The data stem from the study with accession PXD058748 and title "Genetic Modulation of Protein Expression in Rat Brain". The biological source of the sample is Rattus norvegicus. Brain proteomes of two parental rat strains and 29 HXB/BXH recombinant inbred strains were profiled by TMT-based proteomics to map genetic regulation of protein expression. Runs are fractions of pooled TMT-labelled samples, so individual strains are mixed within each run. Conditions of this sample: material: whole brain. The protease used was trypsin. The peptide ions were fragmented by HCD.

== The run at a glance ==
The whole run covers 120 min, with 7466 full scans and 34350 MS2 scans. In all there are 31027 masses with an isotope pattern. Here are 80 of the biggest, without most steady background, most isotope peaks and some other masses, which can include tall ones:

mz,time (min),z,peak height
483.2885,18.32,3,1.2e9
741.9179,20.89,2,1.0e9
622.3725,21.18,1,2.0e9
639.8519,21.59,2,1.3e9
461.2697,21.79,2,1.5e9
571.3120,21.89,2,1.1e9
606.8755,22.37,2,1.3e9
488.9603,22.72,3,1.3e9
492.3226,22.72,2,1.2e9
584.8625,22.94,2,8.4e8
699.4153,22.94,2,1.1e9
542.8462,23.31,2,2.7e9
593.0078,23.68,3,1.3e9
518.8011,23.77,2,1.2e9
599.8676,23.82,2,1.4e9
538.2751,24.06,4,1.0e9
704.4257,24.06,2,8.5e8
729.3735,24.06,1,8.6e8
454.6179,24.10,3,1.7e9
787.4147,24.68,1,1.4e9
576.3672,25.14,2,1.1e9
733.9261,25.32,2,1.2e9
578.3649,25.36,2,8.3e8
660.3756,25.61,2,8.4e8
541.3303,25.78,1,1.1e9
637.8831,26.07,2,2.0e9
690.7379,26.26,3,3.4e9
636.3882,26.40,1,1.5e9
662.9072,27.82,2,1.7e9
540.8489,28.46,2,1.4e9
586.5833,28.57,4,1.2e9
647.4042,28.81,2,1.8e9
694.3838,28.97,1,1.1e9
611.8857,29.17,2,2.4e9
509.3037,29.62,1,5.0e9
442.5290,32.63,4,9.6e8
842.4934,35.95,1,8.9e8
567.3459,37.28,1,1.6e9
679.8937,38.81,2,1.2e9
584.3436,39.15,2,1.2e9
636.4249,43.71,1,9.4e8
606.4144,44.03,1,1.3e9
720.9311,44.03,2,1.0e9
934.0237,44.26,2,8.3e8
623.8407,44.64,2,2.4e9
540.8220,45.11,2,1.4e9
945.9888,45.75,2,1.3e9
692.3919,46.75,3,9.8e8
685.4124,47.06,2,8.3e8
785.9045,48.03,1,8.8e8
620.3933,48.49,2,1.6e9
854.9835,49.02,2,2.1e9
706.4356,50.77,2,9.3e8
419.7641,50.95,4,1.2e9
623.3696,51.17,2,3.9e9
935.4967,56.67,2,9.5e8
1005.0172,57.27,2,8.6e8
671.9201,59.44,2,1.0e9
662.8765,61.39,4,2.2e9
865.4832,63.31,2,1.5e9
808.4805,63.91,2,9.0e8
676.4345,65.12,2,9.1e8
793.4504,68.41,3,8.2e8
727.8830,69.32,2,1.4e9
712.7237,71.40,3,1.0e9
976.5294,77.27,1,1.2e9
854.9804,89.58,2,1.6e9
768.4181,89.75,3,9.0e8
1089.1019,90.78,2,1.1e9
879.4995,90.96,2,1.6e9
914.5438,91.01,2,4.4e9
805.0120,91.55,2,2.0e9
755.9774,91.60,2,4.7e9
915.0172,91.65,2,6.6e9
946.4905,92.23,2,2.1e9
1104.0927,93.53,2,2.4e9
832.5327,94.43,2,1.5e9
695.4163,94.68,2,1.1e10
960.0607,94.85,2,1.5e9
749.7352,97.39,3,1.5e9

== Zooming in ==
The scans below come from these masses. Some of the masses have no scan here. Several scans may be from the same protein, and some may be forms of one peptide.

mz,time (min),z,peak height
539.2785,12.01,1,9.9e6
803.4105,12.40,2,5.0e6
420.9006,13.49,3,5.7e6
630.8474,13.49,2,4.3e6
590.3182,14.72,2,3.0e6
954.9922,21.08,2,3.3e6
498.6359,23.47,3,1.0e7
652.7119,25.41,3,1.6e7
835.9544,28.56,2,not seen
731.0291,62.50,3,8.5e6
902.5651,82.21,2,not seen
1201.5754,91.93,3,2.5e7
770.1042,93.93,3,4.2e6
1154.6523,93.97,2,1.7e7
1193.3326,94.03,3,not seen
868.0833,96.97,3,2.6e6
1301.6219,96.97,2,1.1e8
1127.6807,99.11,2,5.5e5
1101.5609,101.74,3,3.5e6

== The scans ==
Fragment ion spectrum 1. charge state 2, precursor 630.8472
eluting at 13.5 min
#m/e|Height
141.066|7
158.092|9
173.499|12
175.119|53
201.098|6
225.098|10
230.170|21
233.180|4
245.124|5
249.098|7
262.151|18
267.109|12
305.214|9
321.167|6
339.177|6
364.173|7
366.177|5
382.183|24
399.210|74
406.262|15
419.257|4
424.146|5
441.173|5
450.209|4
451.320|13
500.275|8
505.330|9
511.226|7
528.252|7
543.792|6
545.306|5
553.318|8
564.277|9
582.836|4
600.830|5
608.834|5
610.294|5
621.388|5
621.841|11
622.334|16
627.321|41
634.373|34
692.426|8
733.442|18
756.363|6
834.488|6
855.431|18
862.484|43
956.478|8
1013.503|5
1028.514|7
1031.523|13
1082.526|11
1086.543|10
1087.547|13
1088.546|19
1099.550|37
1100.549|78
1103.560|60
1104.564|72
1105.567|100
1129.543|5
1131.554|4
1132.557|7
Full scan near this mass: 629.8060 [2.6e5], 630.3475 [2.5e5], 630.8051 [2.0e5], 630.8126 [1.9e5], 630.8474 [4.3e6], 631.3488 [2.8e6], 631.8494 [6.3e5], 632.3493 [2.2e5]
Peak labels:
  158.09 y1-NH3
  175.12 y1
  245.12 y2-NH3
  262.15 y2
  305.21 cleaved tag
  366.18 VEH internal
  382.18 y3-NH3
  399.21 y3
  406.26 b1
  500.28 b6^2
  505.33 b2
  511.23 y4-NH3
  528.25 y4
  543.79 b7^2
  610.29 y5-NH3
  621.84 precursor-H2O^2
  622.33 precursor-NH3^2
  627.32 y5
  634.37 b3
  733.44 b4
  756.36 y6
  834.49 a5
  855.43 y7
  862.48 b5
Rank 1: [+304.2071]-TVEVEHSR
Confidence: 0.99
Protein: Golgin A3 (Golga3, D3ZLD5)

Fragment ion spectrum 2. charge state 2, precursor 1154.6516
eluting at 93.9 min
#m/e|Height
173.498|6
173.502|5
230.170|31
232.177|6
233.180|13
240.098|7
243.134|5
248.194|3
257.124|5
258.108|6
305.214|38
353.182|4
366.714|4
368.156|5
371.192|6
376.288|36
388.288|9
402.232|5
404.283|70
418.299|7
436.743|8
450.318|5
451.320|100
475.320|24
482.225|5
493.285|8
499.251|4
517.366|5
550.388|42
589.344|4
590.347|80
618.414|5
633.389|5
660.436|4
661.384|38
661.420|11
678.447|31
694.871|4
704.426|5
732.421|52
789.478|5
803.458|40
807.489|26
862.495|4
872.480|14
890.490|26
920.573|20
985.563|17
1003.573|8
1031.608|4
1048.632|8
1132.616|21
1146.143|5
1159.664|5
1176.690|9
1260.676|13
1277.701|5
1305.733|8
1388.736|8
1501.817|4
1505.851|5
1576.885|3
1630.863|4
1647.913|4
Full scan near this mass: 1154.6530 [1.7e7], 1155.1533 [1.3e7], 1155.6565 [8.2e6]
Peak labels:
  240.10 EQ-H2O internal
  243.13 LE internal
  257.12 QQ internal
  258.11 EQ internal
  305.21 cleaved tag
  353.18 LEQ-H2O internal
  371.19 LEQ internal
  376.29 a1
  404.28 b1
  451.32 y1
  475.32 b2
  499.25 LEQQ internal
  550.39 y2
  590.35 b3
  633.39 a4
  660.44 y3-H2O
  661.38 b4
  661.42 y3-NH3
  678.45 y3
  704.43 a5
  732.42 b5
  789.48 y4-H2O
  803.46 b6
  807.49 y4
  862.50 a7
  872.48 b7-H2O
  890.49 b7
  920.57 y5
  985.56 b8-H2O
  1003.57 b8
  1031.61 y6-NH3
  1048.63 y6
  1132.62 b9
  1146.14 precursor-NH3^2
  1159.66 y7-NH3
  1176.69 y7
  1260.68 b10
  1305.73 y8
  1388.74 b11
  1501.82 b12
  1505.85 y10
  1576.89 y11
  1630.86 b13
  1647.91 y12
Rank 1: [+304.2071]-VADAAASLEQQLEQVK[+304.2071]
Confidence: 0.99
Protein: Golgin A3 (Golga3, D3ZLD5)

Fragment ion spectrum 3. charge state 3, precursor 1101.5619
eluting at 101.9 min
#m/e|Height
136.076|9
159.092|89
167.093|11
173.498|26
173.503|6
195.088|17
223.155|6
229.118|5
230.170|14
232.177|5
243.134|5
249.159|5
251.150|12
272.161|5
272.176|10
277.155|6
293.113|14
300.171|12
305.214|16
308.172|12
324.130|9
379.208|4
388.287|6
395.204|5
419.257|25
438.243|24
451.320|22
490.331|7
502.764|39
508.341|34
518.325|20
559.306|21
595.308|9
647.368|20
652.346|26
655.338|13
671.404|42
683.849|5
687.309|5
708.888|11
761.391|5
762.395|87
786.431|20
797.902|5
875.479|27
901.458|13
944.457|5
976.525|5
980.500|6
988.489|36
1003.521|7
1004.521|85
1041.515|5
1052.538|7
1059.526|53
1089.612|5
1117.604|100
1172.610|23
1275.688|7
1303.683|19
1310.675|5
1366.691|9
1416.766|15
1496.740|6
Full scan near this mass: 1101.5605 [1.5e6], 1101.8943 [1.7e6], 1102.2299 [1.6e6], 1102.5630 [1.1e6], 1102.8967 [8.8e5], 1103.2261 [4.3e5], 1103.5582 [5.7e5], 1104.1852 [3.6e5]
Peak labels:
  136.08 imm. Y
  159.09 imm. W
  167.09 GH-CO internal
  195.09 GH internal
  223.16 HL-CO internal
  229.12 VE internal
  243.13 IE internal
  249.16 LY-CO internal
  251.15 HL internal
  272.16 LAS internal
  272.18 LW-CO internal
  277.16 LY internal
  293.11 YE internal
  300.17 LW internal
  305.21 cleaved tag
  308.17 GHL internal
  324.13 EGH internal
  379.21 GHLA internal
  419.26 b1
  451.32 y1
  490.33 a2
  508.34 y2
  518.33 b2
  647.37 b3
  655.34 y9^2
  671.40 y3
  683.85 y10^2
  762.40 b4
  786.43 y4
  797.90 y12^2
  875.48 b5
  901.46 y5
  976.53 a6
  988.49 y6
  1004.52 b6
  1041.52 y7-H2O
  1059.53 y7
  1089.61 a7
  1117.60 b7
  1172.61 y8
  1275.69 a8
  1303.68 b8
  1366.69 y10
  1416.77 b9
Rank 1: [+304.2071]-NVEDIELWLYEVEGHLASDDYGK[+304.2071]
Confidence: 0.99
Protein: Spectrin alpha chain, non-erythrocytic 1 (Sptan1, P16086)

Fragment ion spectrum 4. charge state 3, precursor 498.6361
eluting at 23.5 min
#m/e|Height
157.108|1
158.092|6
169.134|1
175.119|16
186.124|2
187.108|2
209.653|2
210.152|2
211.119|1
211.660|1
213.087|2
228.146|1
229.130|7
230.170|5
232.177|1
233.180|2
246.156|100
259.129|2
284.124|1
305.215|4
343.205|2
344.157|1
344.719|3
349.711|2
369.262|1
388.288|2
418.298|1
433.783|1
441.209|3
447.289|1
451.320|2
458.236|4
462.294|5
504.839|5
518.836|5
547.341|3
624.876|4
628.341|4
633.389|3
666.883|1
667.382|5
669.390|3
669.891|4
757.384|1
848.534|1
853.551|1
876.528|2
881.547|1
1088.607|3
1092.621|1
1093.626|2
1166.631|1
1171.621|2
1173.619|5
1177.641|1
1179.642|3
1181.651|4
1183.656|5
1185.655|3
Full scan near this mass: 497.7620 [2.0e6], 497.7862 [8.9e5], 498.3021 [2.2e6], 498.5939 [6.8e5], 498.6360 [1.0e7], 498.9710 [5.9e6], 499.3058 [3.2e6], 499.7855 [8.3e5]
Peak labels:
  157.11 y1-H2O
  158.09 y1-NH3
  175.12 y1
  213.09 PD internal
  228.15 y2-H2O
  229.13 y2-NH3
  246.16 y2
  284.12 PDA internal
  305.22 cleaved tag
  344.16 y3-NH3
  369.26 b1^2
  433.78 b2^2
  441.21 y4-NH3
  458.24 y4
  462.29 b3^2
  518.84 b4^2
  624.88 b6^2
  628.34 y6
  757.38 y7
Rank 1: [+304.2071]-K[+304.2071]EGIPDAR
Confidence: 0.99
Protein: Complement C3 (C3, P01026)

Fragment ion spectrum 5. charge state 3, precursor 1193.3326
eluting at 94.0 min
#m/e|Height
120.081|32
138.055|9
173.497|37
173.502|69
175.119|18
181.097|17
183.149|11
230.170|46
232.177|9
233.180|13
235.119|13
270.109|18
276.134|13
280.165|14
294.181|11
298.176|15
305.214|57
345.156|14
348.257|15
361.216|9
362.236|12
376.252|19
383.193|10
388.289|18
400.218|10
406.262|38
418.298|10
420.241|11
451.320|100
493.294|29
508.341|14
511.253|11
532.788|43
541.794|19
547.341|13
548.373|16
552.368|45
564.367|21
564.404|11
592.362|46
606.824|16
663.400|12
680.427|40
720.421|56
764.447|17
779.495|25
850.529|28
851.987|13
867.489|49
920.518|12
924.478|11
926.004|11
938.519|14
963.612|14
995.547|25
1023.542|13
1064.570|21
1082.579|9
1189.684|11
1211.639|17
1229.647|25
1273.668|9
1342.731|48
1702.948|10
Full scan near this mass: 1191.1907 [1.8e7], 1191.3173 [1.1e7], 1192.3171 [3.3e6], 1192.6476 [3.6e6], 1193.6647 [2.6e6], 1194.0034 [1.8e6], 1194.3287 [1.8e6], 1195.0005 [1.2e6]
Peak labels:
  120.08 imm. F
  235.12 HP internal
  270.11 PGD internal
  276.13 QF internal
  280.17 PTV-H2O internal
  298.18 PTV internal
  305.21 cleaved tag
  383.19 PGDL internal
  400.22 AVQT internal
  406.26 b1
  451.32 y1
  493.29 b2
  511.25 PGDLQ internal
  552.37 y2
  564.37 a3
  592.36 b3
  663.40 y3-NH3
  680.43 y3
  720.42 b4
  779.50 y4
  850.53 y5
  851.99 y13^2
  867.49 b5
  920.52 y14^2
  938.52 b14^2
  963.61 y6
  995.55 b6
  1064.57 b7-H2O
  1082.58 b7
  1211.64 b8-H2O
  1229.65 b8
  1342.73 b9
Rank 1: [+304.2071]-TSVQFQSFLPTVVHPGDLQTQLAVQTK[+304.2071]
Confidence: 0.99
Protein: AP-2 complex subunit alpha (Ap2a1, D3ZUY8)

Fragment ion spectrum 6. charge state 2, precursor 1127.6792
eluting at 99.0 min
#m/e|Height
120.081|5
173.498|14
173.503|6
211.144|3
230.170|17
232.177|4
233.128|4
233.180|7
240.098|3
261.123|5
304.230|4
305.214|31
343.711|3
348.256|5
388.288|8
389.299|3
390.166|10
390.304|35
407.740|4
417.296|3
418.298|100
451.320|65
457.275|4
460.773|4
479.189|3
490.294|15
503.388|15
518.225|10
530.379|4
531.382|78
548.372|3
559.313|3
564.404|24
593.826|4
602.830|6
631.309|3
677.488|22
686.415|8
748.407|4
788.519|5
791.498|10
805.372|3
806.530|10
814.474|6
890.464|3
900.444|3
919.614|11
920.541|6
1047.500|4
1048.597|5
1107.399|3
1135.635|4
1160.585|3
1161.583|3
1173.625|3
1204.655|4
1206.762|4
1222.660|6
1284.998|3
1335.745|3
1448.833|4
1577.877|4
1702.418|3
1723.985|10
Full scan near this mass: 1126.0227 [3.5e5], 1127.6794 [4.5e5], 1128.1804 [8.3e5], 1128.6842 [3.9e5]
Peak labels:
  211.14 LP internal
  233.13 PY-CO internal
  261.12 PY internal
  305.21 cleaved tag
  390.17 PYE internal
  390.30 a1
  418.30 b1
  451.32 y1
  503.39 a2
  518.23 PYEQ internal
  531.38 b2
  564.40 y2
  677.49 y3
  788.52 y4-H2O
  791.50 b4
  806.53 y4
  919.61 y5
  920.54 b5
  1048.60 b6
  1135.64 b7
  1204.66 b8-H2O
  1206.76 y8
  1222.66 b8
  1335.75 b9
  1448.83 b10
  1577.88 b11
  1723.99 y12
Rank 1: [+304.2071]-LLPYEQSSLLELIK[+304.2071]
Confidence: 0.99
Protein: WASH complex subunit 4 (Washc4, A0ABK0LHS6)

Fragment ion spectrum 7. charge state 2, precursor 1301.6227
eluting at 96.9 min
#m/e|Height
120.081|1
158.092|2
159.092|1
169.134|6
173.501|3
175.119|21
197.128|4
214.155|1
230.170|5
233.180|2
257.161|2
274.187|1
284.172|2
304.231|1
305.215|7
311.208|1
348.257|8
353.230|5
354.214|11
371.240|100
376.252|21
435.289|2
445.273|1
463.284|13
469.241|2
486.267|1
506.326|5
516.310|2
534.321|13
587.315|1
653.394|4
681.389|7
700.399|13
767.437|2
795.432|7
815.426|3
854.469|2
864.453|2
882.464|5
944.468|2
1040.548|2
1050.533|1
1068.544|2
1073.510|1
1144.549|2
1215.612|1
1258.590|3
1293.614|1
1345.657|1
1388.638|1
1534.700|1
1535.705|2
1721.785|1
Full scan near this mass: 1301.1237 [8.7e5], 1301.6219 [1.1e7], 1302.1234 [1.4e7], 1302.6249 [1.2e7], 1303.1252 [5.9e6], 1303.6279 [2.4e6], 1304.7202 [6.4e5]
Peak labels:
  120.08 imm. F
  158.09 y1-NH3
  159.09 imm. W
  169.13 PV-CO internal
  175.12 y1
  197.13 PV internal
  257.16 y2-NH3
  274.19 y2
  305.22 cleaved tag
  348.26 a1
  353.23 y3-H2O
  354.21 y3-NH3
  371.24 y3
  376.25 b1
  435.29 a2
  445.27 b2-H2O
  463.28 b2
  469.24 y4-NH3
  486.27 y4
  506.33 a3
  516.31 b3-H2O
  534.32 b3
  587.32 y5
  653.39 a4
  681.39 b4
  700.40 y6
  767.44 a5
  795.43 b5
  815.43 y7
  854.47 a6
  864.45 b6-H2O
  882.46 b6
  944.47 y8
  1040.55 a7
  1050.53 b7-H2O
  1068.54 b7
  1073.51 y9
  1144.55 y10
  1215.61 b8
  1258.59 y11
  1534.70 y13
  1535.71 y13+i
Rank 1: [+304.2071]-ASAFNSWFENAEEDLTDPVR
Confidence: 0.99
Protein: Spectrin alpha chain, non-erythrocytic 1 (Sptan1, P16086)

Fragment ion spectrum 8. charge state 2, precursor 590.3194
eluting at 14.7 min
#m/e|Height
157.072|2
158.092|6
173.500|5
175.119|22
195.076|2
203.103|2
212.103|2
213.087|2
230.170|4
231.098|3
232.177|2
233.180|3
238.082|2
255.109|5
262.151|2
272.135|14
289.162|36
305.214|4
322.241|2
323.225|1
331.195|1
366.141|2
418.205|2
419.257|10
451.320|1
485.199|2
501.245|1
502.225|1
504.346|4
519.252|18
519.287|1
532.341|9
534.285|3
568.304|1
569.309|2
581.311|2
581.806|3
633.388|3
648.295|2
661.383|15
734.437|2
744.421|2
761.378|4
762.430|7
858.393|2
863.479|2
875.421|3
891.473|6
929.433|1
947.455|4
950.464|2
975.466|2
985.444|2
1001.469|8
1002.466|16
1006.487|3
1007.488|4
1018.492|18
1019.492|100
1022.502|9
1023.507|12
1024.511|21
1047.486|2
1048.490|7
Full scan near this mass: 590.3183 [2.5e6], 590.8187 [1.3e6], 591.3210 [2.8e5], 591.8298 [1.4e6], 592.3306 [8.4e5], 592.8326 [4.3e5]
Peak labels:
  158.09 y1-NH3
  175.12 y1
  272.14 y2-NH3
  289.16 y2
  305.21 cleaved tag
  418.21 y3
  419.26 b1
  501.25 y4-H2O
  502.23 y4-NH3
  504.35 a2
  519.25 y4
  532.34 b2
  581.31 precursor-H2O^2
  581.81 precursor-NH3^2
  633.39 a3
  648.30 y5
  661.38 b3
  734.44 a4
  744.42 b4-H2O
  761.38 y6
  762.43 b4
  863.48 a5
  891.47 b5
Rank 1: [+304.2071]-NLETENR
Confidence: 0.99
Protein: Keratin, type I cytoskeletal 18 (Krt18, Q5BJY9) (or a close relative)

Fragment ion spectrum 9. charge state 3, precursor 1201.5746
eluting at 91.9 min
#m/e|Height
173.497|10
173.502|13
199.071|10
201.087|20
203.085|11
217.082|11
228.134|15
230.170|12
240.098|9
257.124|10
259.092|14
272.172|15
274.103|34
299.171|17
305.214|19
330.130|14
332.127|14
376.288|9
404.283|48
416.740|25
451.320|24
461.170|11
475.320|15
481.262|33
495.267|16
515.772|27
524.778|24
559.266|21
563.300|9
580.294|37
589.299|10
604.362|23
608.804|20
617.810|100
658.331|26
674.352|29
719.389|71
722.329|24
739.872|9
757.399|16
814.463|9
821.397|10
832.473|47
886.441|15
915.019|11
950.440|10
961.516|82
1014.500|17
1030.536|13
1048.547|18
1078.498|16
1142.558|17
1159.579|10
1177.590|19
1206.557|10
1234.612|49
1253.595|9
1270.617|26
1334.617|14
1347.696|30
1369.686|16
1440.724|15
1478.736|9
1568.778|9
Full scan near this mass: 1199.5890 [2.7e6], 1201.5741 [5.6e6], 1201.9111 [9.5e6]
Peak labels:
  272.17 y2
  274.10 SEG internal
  299.17 VQA internal
  305.21 cleaved tag
  330.13 AEE internal
  332.13 MAE internal
  376.29 a1
  404.28 b1
  461.17 MAEE internal
  475.32 b2
  559.27 y5-CH4SO
  604.36 b3
  719.39 b4
  722.33 y6-CH4SO
  814.46 b5-H2O
  821.40 y7-CH4SO
  832.47 b5
  950.44 y8-CH4SO
  961.52 b6
  1030.54 b7-H2O
  1048.55 b7
  1078.50 y9-CH4SO
  1159.58 b8-H2O
  1177.59 b8
  1206.56 y10-CH4SO
  1234.61 b9
  1334.62 y11-CH4SO
  1347.70 b10
  1478.74 b11
Rank 1: [+304.2071]-VAEDLESEGLMAEEVQAVQQQEVYGM[+15.9949]M[+15.9949]PR
Confidence: 0.90
Protein: Spectrin alpha chain, non-erythrocytic 1 (Sptan1, P16086)

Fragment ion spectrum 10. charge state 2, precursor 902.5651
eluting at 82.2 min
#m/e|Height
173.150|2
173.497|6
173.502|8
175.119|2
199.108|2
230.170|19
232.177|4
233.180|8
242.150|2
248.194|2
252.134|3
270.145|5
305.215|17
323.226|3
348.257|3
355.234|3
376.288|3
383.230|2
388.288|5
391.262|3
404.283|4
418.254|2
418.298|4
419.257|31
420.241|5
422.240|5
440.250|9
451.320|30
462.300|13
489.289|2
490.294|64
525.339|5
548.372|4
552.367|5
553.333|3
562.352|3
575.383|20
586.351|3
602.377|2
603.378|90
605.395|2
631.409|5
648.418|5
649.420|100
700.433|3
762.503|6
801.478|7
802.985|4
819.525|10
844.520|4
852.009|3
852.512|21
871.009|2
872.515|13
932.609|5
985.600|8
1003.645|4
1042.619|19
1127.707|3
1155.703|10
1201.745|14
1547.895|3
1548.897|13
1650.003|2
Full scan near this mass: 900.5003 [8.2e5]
Peak labels:
  199.11 PT internal
  242.15 ALG internal
  252.13 PTA-H2O internal
  270.15 PTA internal
  305.22 cleaved tag
  355.23 ALGI internal
  383.23 ALPT internal
  391.26 a1
  419.26 b1
  440.25 PTALG internal
  451.32 y1
  462.30 a2
  490.29 b2
  552.37 y2
  553.33 PTALGI internal
  575.38 a3
  586.35 b3-NH3
  603.38 b3
  631.41 y3-H2O
  649.42 y3
  700.43 b4
  762.50 y4
  801.48 b5
  819.53 y5
  844.52 a6
  872.52 b6
  932.61 y6
  985.60 b7
  1003.65 y7
  1042.62 b8
  1127.71 a9
  1155.70 b9
  1201.75 y9
Rank 1: [+304.2071]-NALPTALGIPTK[+304.2071]
Confidence: 0.99
Protein: VPS9 domain containing 1 (Vps9d1, A0A8J8XTW6)

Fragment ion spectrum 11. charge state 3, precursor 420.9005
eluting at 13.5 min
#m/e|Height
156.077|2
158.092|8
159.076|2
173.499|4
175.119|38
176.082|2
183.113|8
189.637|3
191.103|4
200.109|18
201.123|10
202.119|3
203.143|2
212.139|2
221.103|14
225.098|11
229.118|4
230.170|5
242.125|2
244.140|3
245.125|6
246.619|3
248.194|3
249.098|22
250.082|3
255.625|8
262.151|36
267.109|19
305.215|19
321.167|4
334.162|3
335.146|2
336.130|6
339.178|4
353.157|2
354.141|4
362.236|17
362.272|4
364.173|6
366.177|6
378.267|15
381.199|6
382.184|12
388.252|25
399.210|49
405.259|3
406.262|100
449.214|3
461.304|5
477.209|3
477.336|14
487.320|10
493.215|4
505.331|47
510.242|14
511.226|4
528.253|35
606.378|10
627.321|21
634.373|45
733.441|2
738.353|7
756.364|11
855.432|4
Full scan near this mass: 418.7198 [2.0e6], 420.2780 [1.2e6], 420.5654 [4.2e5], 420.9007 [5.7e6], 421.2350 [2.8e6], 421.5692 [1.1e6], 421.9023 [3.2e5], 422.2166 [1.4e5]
Same neutral mass as scan 1, at another charge and at about the same time. Shared peaks include scan 1's b4, y1, y2, y3, y4, y5, y6 and y7.
Peak labels:
  158.09 y1-NH3
  175.12 y1
  191.10 y3-H2O^2
  200.11 y3^2
  201.12 VE-CO internal
  225.10 HS internal
  229.12 VE internal
  244.14 y2-H2O
  245.13 y2-NH3
  249.10 EH-H2O internal
  255.63 y4-H2O^2
  262.15 y2
  267.11 EH internal
  305.22 cleaved tag
  336.13 EHS-H2O internal
  354.14 EHS internal
  366.18 VEH internal
  378.27 a1
  381.20 y3-H2O
  382.18 y3-NH3
  399.21 y3
  406.26 b1
  477.34 a2
  487.32 b2-H2O
  505.33 b2
  510.24 y4-H2O
  511.23 y4-NH3
  528.25 y4
  606.38 a3
  627.32 y5
  634.37 b3
  733.44 b4
  738.35 y6-H2O
  756.36 y6
  855.43 y7
Rank 1: [+304.2071]-TVEVEHSR
Confidence: 0.99
Protein: Golgin A3 (Golga3, D3ZLD5)

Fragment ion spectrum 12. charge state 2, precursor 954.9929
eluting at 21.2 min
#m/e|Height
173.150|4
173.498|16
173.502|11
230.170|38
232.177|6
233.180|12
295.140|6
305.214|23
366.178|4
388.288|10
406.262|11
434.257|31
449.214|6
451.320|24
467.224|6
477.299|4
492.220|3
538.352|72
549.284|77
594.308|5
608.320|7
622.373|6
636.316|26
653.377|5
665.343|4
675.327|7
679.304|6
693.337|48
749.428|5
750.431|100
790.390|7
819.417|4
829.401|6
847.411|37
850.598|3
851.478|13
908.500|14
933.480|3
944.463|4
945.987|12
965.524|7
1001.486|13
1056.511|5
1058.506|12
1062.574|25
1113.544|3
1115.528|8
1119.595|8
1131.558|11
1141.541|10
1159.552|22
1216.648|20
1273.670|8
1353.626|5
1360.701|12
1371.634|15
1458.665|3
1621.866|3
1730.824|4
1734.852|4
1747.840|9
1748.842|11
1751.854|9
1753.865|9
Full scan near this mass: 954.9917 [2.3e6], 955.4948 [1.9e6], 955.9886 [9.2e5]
Peak labels:
  305.21 cleaved tag
  366.18 PGPGG internal
  406.26 a1
  434.26 b1
  451.32 y1
  467.22 PGPGGT internal
  538.35 y2
  549.28 b2
  608.32 a3
  636.32 b3
  653.38 y3
  665.34 a4
  675.33 b4-H2O
  693.34 b4
  750.43 y4
  790.39 b5
  819.42 a6
  829.40 b6-H2O
  847.41 b6
  851.48 y5
  908.50 y6
  944.46 b7
  945.99 precursor-H2O^2
  965.52 y7
  1001.49 b8
  1058.51 b9
  1062.57 y8
  1119.60 y9
  1131.56 a10
  1141.54 b10-H2O
  1159.55 b10
  1216.65 y10
  1273.67 y11
  1353.63 b12-H2O
  1360.70 y12
  1371.63 b12
  1458.67 b13
Rank 1: [+304.2071]-EDSGPGPGGTPDSK[+304.2071]
Confidence: 0.99
Protein: E3 ubiquitin-protein ligase BRE1B (Rnf40, Q8CJB9)

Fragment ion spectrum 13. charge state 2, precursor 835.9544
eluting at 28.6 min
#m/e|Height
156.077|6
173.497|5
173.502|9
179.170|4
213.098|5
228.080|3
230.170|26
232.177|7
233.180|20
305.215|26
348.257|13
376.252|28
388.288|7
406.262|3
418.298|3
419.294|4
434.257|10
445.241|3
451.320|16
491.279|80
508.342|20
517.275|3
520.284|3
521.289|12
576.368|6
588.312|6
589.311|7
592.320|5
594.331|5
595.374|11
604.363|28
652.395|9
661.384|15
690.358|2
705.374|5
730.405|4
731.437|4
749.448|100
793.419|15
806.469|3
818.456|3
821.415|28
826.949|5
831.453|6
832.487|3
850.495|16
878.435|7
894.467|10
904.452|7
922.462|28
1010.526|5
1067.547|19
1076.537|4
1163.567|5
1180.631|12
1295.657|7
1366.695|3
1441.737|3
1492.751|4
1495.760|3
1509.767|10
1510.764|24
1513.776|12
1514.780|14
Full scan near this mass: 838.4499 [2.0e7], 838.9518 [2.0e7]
Peak labels:
  305.22 cleaved tag
  348.26 a1
  376.25 b1
  451.32 y1
  491.28 b2
  508.34 y2
  576.37 a3
  595.37 y3
  604.36 b3
  652.40 y4
  661.38 b4
  731.44 y5-H2O
  749.45 y5
  793.42 a5
  821.42 b5
  826.95 precursor-H2O^2
  832.49 y6-H2O
  850.50 y6
  894.47 a6
  904.45 b6-H2O
  922.46 b6
  1010.53 y7
  1067.55 y8
  1076.54 b8
  1163.57 b9
  1180.63 y9
  1295.66 y10
Rank 1: [+304.2071]-ADIGC[+57.0215]TPGSGK[+304.2071]
Confidence: 0.99
Protein: Complement C3 (C3, P01026)

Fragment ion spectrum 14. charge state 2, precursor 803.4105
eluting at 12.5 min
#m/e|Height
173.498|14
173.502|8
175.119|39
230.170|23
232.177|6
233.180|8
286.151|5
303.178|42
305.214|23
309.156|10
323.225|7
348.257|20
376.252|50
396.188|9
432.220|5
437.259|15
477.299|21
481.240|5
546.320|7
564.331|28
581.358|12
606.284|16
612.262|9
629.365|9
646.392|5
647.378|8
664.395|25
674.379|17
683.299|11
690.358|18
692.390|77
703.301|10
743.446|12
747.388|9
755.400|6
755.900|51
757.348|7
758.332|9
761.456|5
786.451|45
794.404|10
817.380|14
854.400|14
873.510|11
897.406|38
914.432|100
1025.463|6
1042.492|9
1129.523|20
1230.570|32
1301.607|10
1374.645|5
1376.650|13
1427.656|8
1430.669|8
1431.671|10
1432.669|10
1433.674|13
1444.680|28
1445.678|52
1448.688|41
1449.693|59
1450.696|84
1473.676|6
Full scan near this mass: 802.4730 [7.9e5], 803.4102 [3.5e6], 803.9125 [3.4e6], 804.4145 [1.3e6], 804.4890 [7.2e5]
Peak labels:
  175.12 y1
  286.15 y3-NH3
  303.18 y3
  305.21 cleaved tag
  309.16 PPN internal
  348.26 a1
  376.25 b1
  396.19 PPNS internal
  432.22 y4
  477.30 b2
  546.32 b3-H2O
  564.33 b3
  606.28 y6
  612.26 PPNSSE internal
  664.40 a4
  674.38 b4-H2O
  692.39 b4
  703.30 y7-NH3
  794.40 precursor-H2O^2
  817.38 y8
  897.41 y9-NH3
  914.43 y9
  1025.46 y10-NH3
  1042.49 y10
  1129.52 y11
  1230.57 y12
Rank 1: [+304.2071]-ATSQPPNSSEAGR
Confidence: 0.99
Protein: Ena/VASP-like protein (Evl, O08719)

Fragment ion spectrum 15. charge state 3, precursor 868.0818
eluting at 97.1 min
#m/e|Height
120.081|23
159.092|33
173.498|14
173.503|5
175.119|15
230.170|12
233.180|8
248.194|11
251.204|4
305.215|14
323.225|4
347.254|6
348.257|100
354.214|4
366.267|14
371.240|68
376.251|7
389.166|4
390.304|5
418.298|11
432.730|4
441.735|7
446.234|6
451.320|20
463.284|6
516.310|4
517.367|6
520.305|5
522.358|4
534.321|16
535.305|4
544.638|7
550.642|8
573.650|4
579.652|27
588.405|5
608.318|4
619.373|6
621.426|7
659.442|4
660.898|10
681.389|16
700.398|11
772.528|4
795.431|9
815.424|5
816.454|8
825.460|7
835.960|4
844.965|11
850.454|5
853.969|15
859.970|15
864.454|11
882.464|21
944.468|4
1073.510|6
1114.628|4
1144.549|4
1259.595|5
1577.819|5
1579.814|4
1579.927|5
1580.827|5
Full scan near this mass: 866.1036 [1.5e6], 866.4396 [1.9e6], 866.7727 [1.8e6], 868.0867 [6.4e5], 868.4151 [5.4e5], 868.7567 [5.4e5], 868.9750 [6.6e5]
The same neutral mass as scan 7, in a different charge state and at about the same time. Recurring here: scan 7's b6, y1, y3, y6, y7, y8, y9 and y10.
Peak labels:
  120.08 imm. F
  159.09 imm. W
  175.12 y1
  305.22 cleaved tag
  348.26 a1
  354.21 y3-NH3
  371.24 y3
  376.25 b1
  463.28 b2
  516.31 b3-H2O
  534.32 b3
  681.39 b4
  700.40 y6
  795.43 b5
  815.42 y7
  864.45 b6-H2O
  882.46 b6
  944.47 y8
  1073.51 y9
  1144.55 y10
Rank 1: [+304.2071]-ASAFNSWFENAEEDLTDPVR
Confidence: 0.99
Protein: Spectrin alpha chain, non-erythrocytic 1 (Sptan1, P16086)

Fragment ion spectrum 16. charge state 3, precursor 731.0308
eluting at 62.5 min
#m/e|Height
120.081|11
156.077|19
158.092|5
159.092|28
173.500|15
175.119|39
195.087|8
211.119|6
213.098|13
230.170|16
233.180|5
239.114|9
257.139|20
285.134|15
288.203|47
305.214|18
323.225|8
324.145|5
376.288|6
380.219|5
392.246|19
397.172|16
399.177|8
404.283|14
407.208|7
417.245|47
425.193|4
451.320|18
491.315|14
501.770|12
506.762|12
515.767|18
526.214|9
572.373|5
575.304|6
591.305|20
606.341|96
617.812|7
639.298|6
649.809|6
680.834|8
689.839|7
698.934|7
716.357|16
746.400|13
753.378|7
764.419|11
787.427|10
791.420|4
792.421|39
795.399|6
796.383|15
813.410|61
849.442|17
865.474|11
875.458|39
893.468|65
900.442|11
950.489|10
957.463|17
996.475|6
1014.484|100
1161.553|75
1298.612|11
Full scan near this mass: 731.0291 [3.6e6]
Peak labels:
  120.08 imm. F
  158.09 y1-NH3
  159.09 imm. W
  175.12 y1
  211.12 TH-CO internal
  239.11 TH internal
  257.14 HF-CO internal
  285.13 HF internal
  288.20 y2
  305.21 cleaved tag
  392.25 b1
  397.17 PPSD internal
  399.18 HFGG internal
  407.21 y7^2
  417.25 y3
  425.19 WTH internal
  491.32 b2
  506.76 b6-H2O^2
  515.77 b6^2
  526.21 PPSDE internal
  606.34 b3
  617.81 b8^2
  639.30 PPSDEI internal
  649.81 y12^2
  680.83 b10-H2O^2
  689.84 b10^2
  716.36 y6
  792.42 b4
  795.40 y7-H2O
  796.38 y7-NH3
  813.41 y7
  865.47 a5
  875.46 b5-H2O
  893.47 b5
  900.44 y8
  957.46 y9
  996.48 y10-H2O
  1014.48 y10
  1161.55 y11
  1298.61 y12
Rank 1: [+304.2071]-SVDWTHFGGSPPSDEIR
Confidence: 0.99
Protein: Hamartin (Tsc1, Q9Z136)

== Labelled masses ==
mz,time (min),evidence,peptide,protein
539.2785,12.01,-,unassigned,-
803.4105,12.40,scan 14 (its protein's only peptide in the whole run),[+304.2071]-ATSQPPNSSEAGR,Evl (rests on one peptide)
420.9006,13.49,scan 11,[+304.2071]-TVEVEHSR,Golga3
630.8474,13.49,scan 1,[+304.2071]-TVEVEHSR,Golga3
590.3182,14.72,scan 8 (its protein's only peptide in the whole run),[+304.2071]-NLETENR,Krt18 (or a close relative) (rests on one peptide)
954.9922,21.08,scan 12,[+304.2071]-EDSGPGPGGTPDSK[+304.2071],Rnf40
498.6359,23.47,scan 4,[+304.2071]-K[+304.2071]EGIPDAR,C3
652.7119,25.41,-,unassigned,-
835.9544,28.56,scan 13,[+304.2071]-ADIGC[+57.0215]TPGSGK[+304.2071],C3
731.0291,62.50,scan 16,[+304.2071]-SVDWTHFGGSPPSDEIR,Tsc1
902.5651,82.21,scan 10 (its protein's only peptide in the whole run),[+304.2071]-NALPTALGIPTK[+304.2071],Vps9d1 (rests on one peptide)
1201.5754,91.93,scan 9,[+304.2071]-VAEDLESEGLMAEEVQAVQQQEVYGM[+15.9949]M[+15.9949]PR,Sptan1
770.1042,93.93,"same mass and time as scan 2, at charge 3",[+304.2071]-VADAAASLEQQLEQVK[+304.2071],Golga3
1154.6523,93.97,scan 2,[+304.2071]-VADAAASLEQQLEQVK[+304.2071],Golga3
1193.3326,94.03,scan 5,[+304.2071]-TSVQFQSFLPTVVHPGDLQTQLAVQTK[+304.2071],Ap2a1
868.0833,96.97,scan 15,[+304.2071]-ASAFNSWFENAEEDLTDPVR,Sptan1
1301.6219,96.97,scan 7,[+304.2071]-ASAFNSWFENAEEDLTDPVR,Sptan1
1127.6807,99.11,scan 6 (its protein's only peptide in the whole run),[+304.2071]-LLPYEQSSLLELIK[+304.2071],Washc4 (rests on one peptide)
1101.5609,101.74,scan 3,[+304.2071]-NVEDIELWLYEVEGHLASDDYGK[+304.2071],Sptan1

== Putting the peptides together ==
- Scans 1, 2 and 11: 2 peptides of Golgin A3 (Golga3, D3ZLD5). These scans cover residues 683-698 and 892-899 of its 1487 residues.
- Scans 3, 7, 9 and 15: 3 peptides of Spectrin alpha chain, non-erythrocytic 1 (Sptan1, P16086). These scans cover residues 686-708, 1153-1181 and 2100-2119 of its 2472 residues.
- Scans 4 and 13: 2 peptides of Complement C3 (C3, P01026). These scans cover residues 427-434 and 622-632 of its 1663 residues.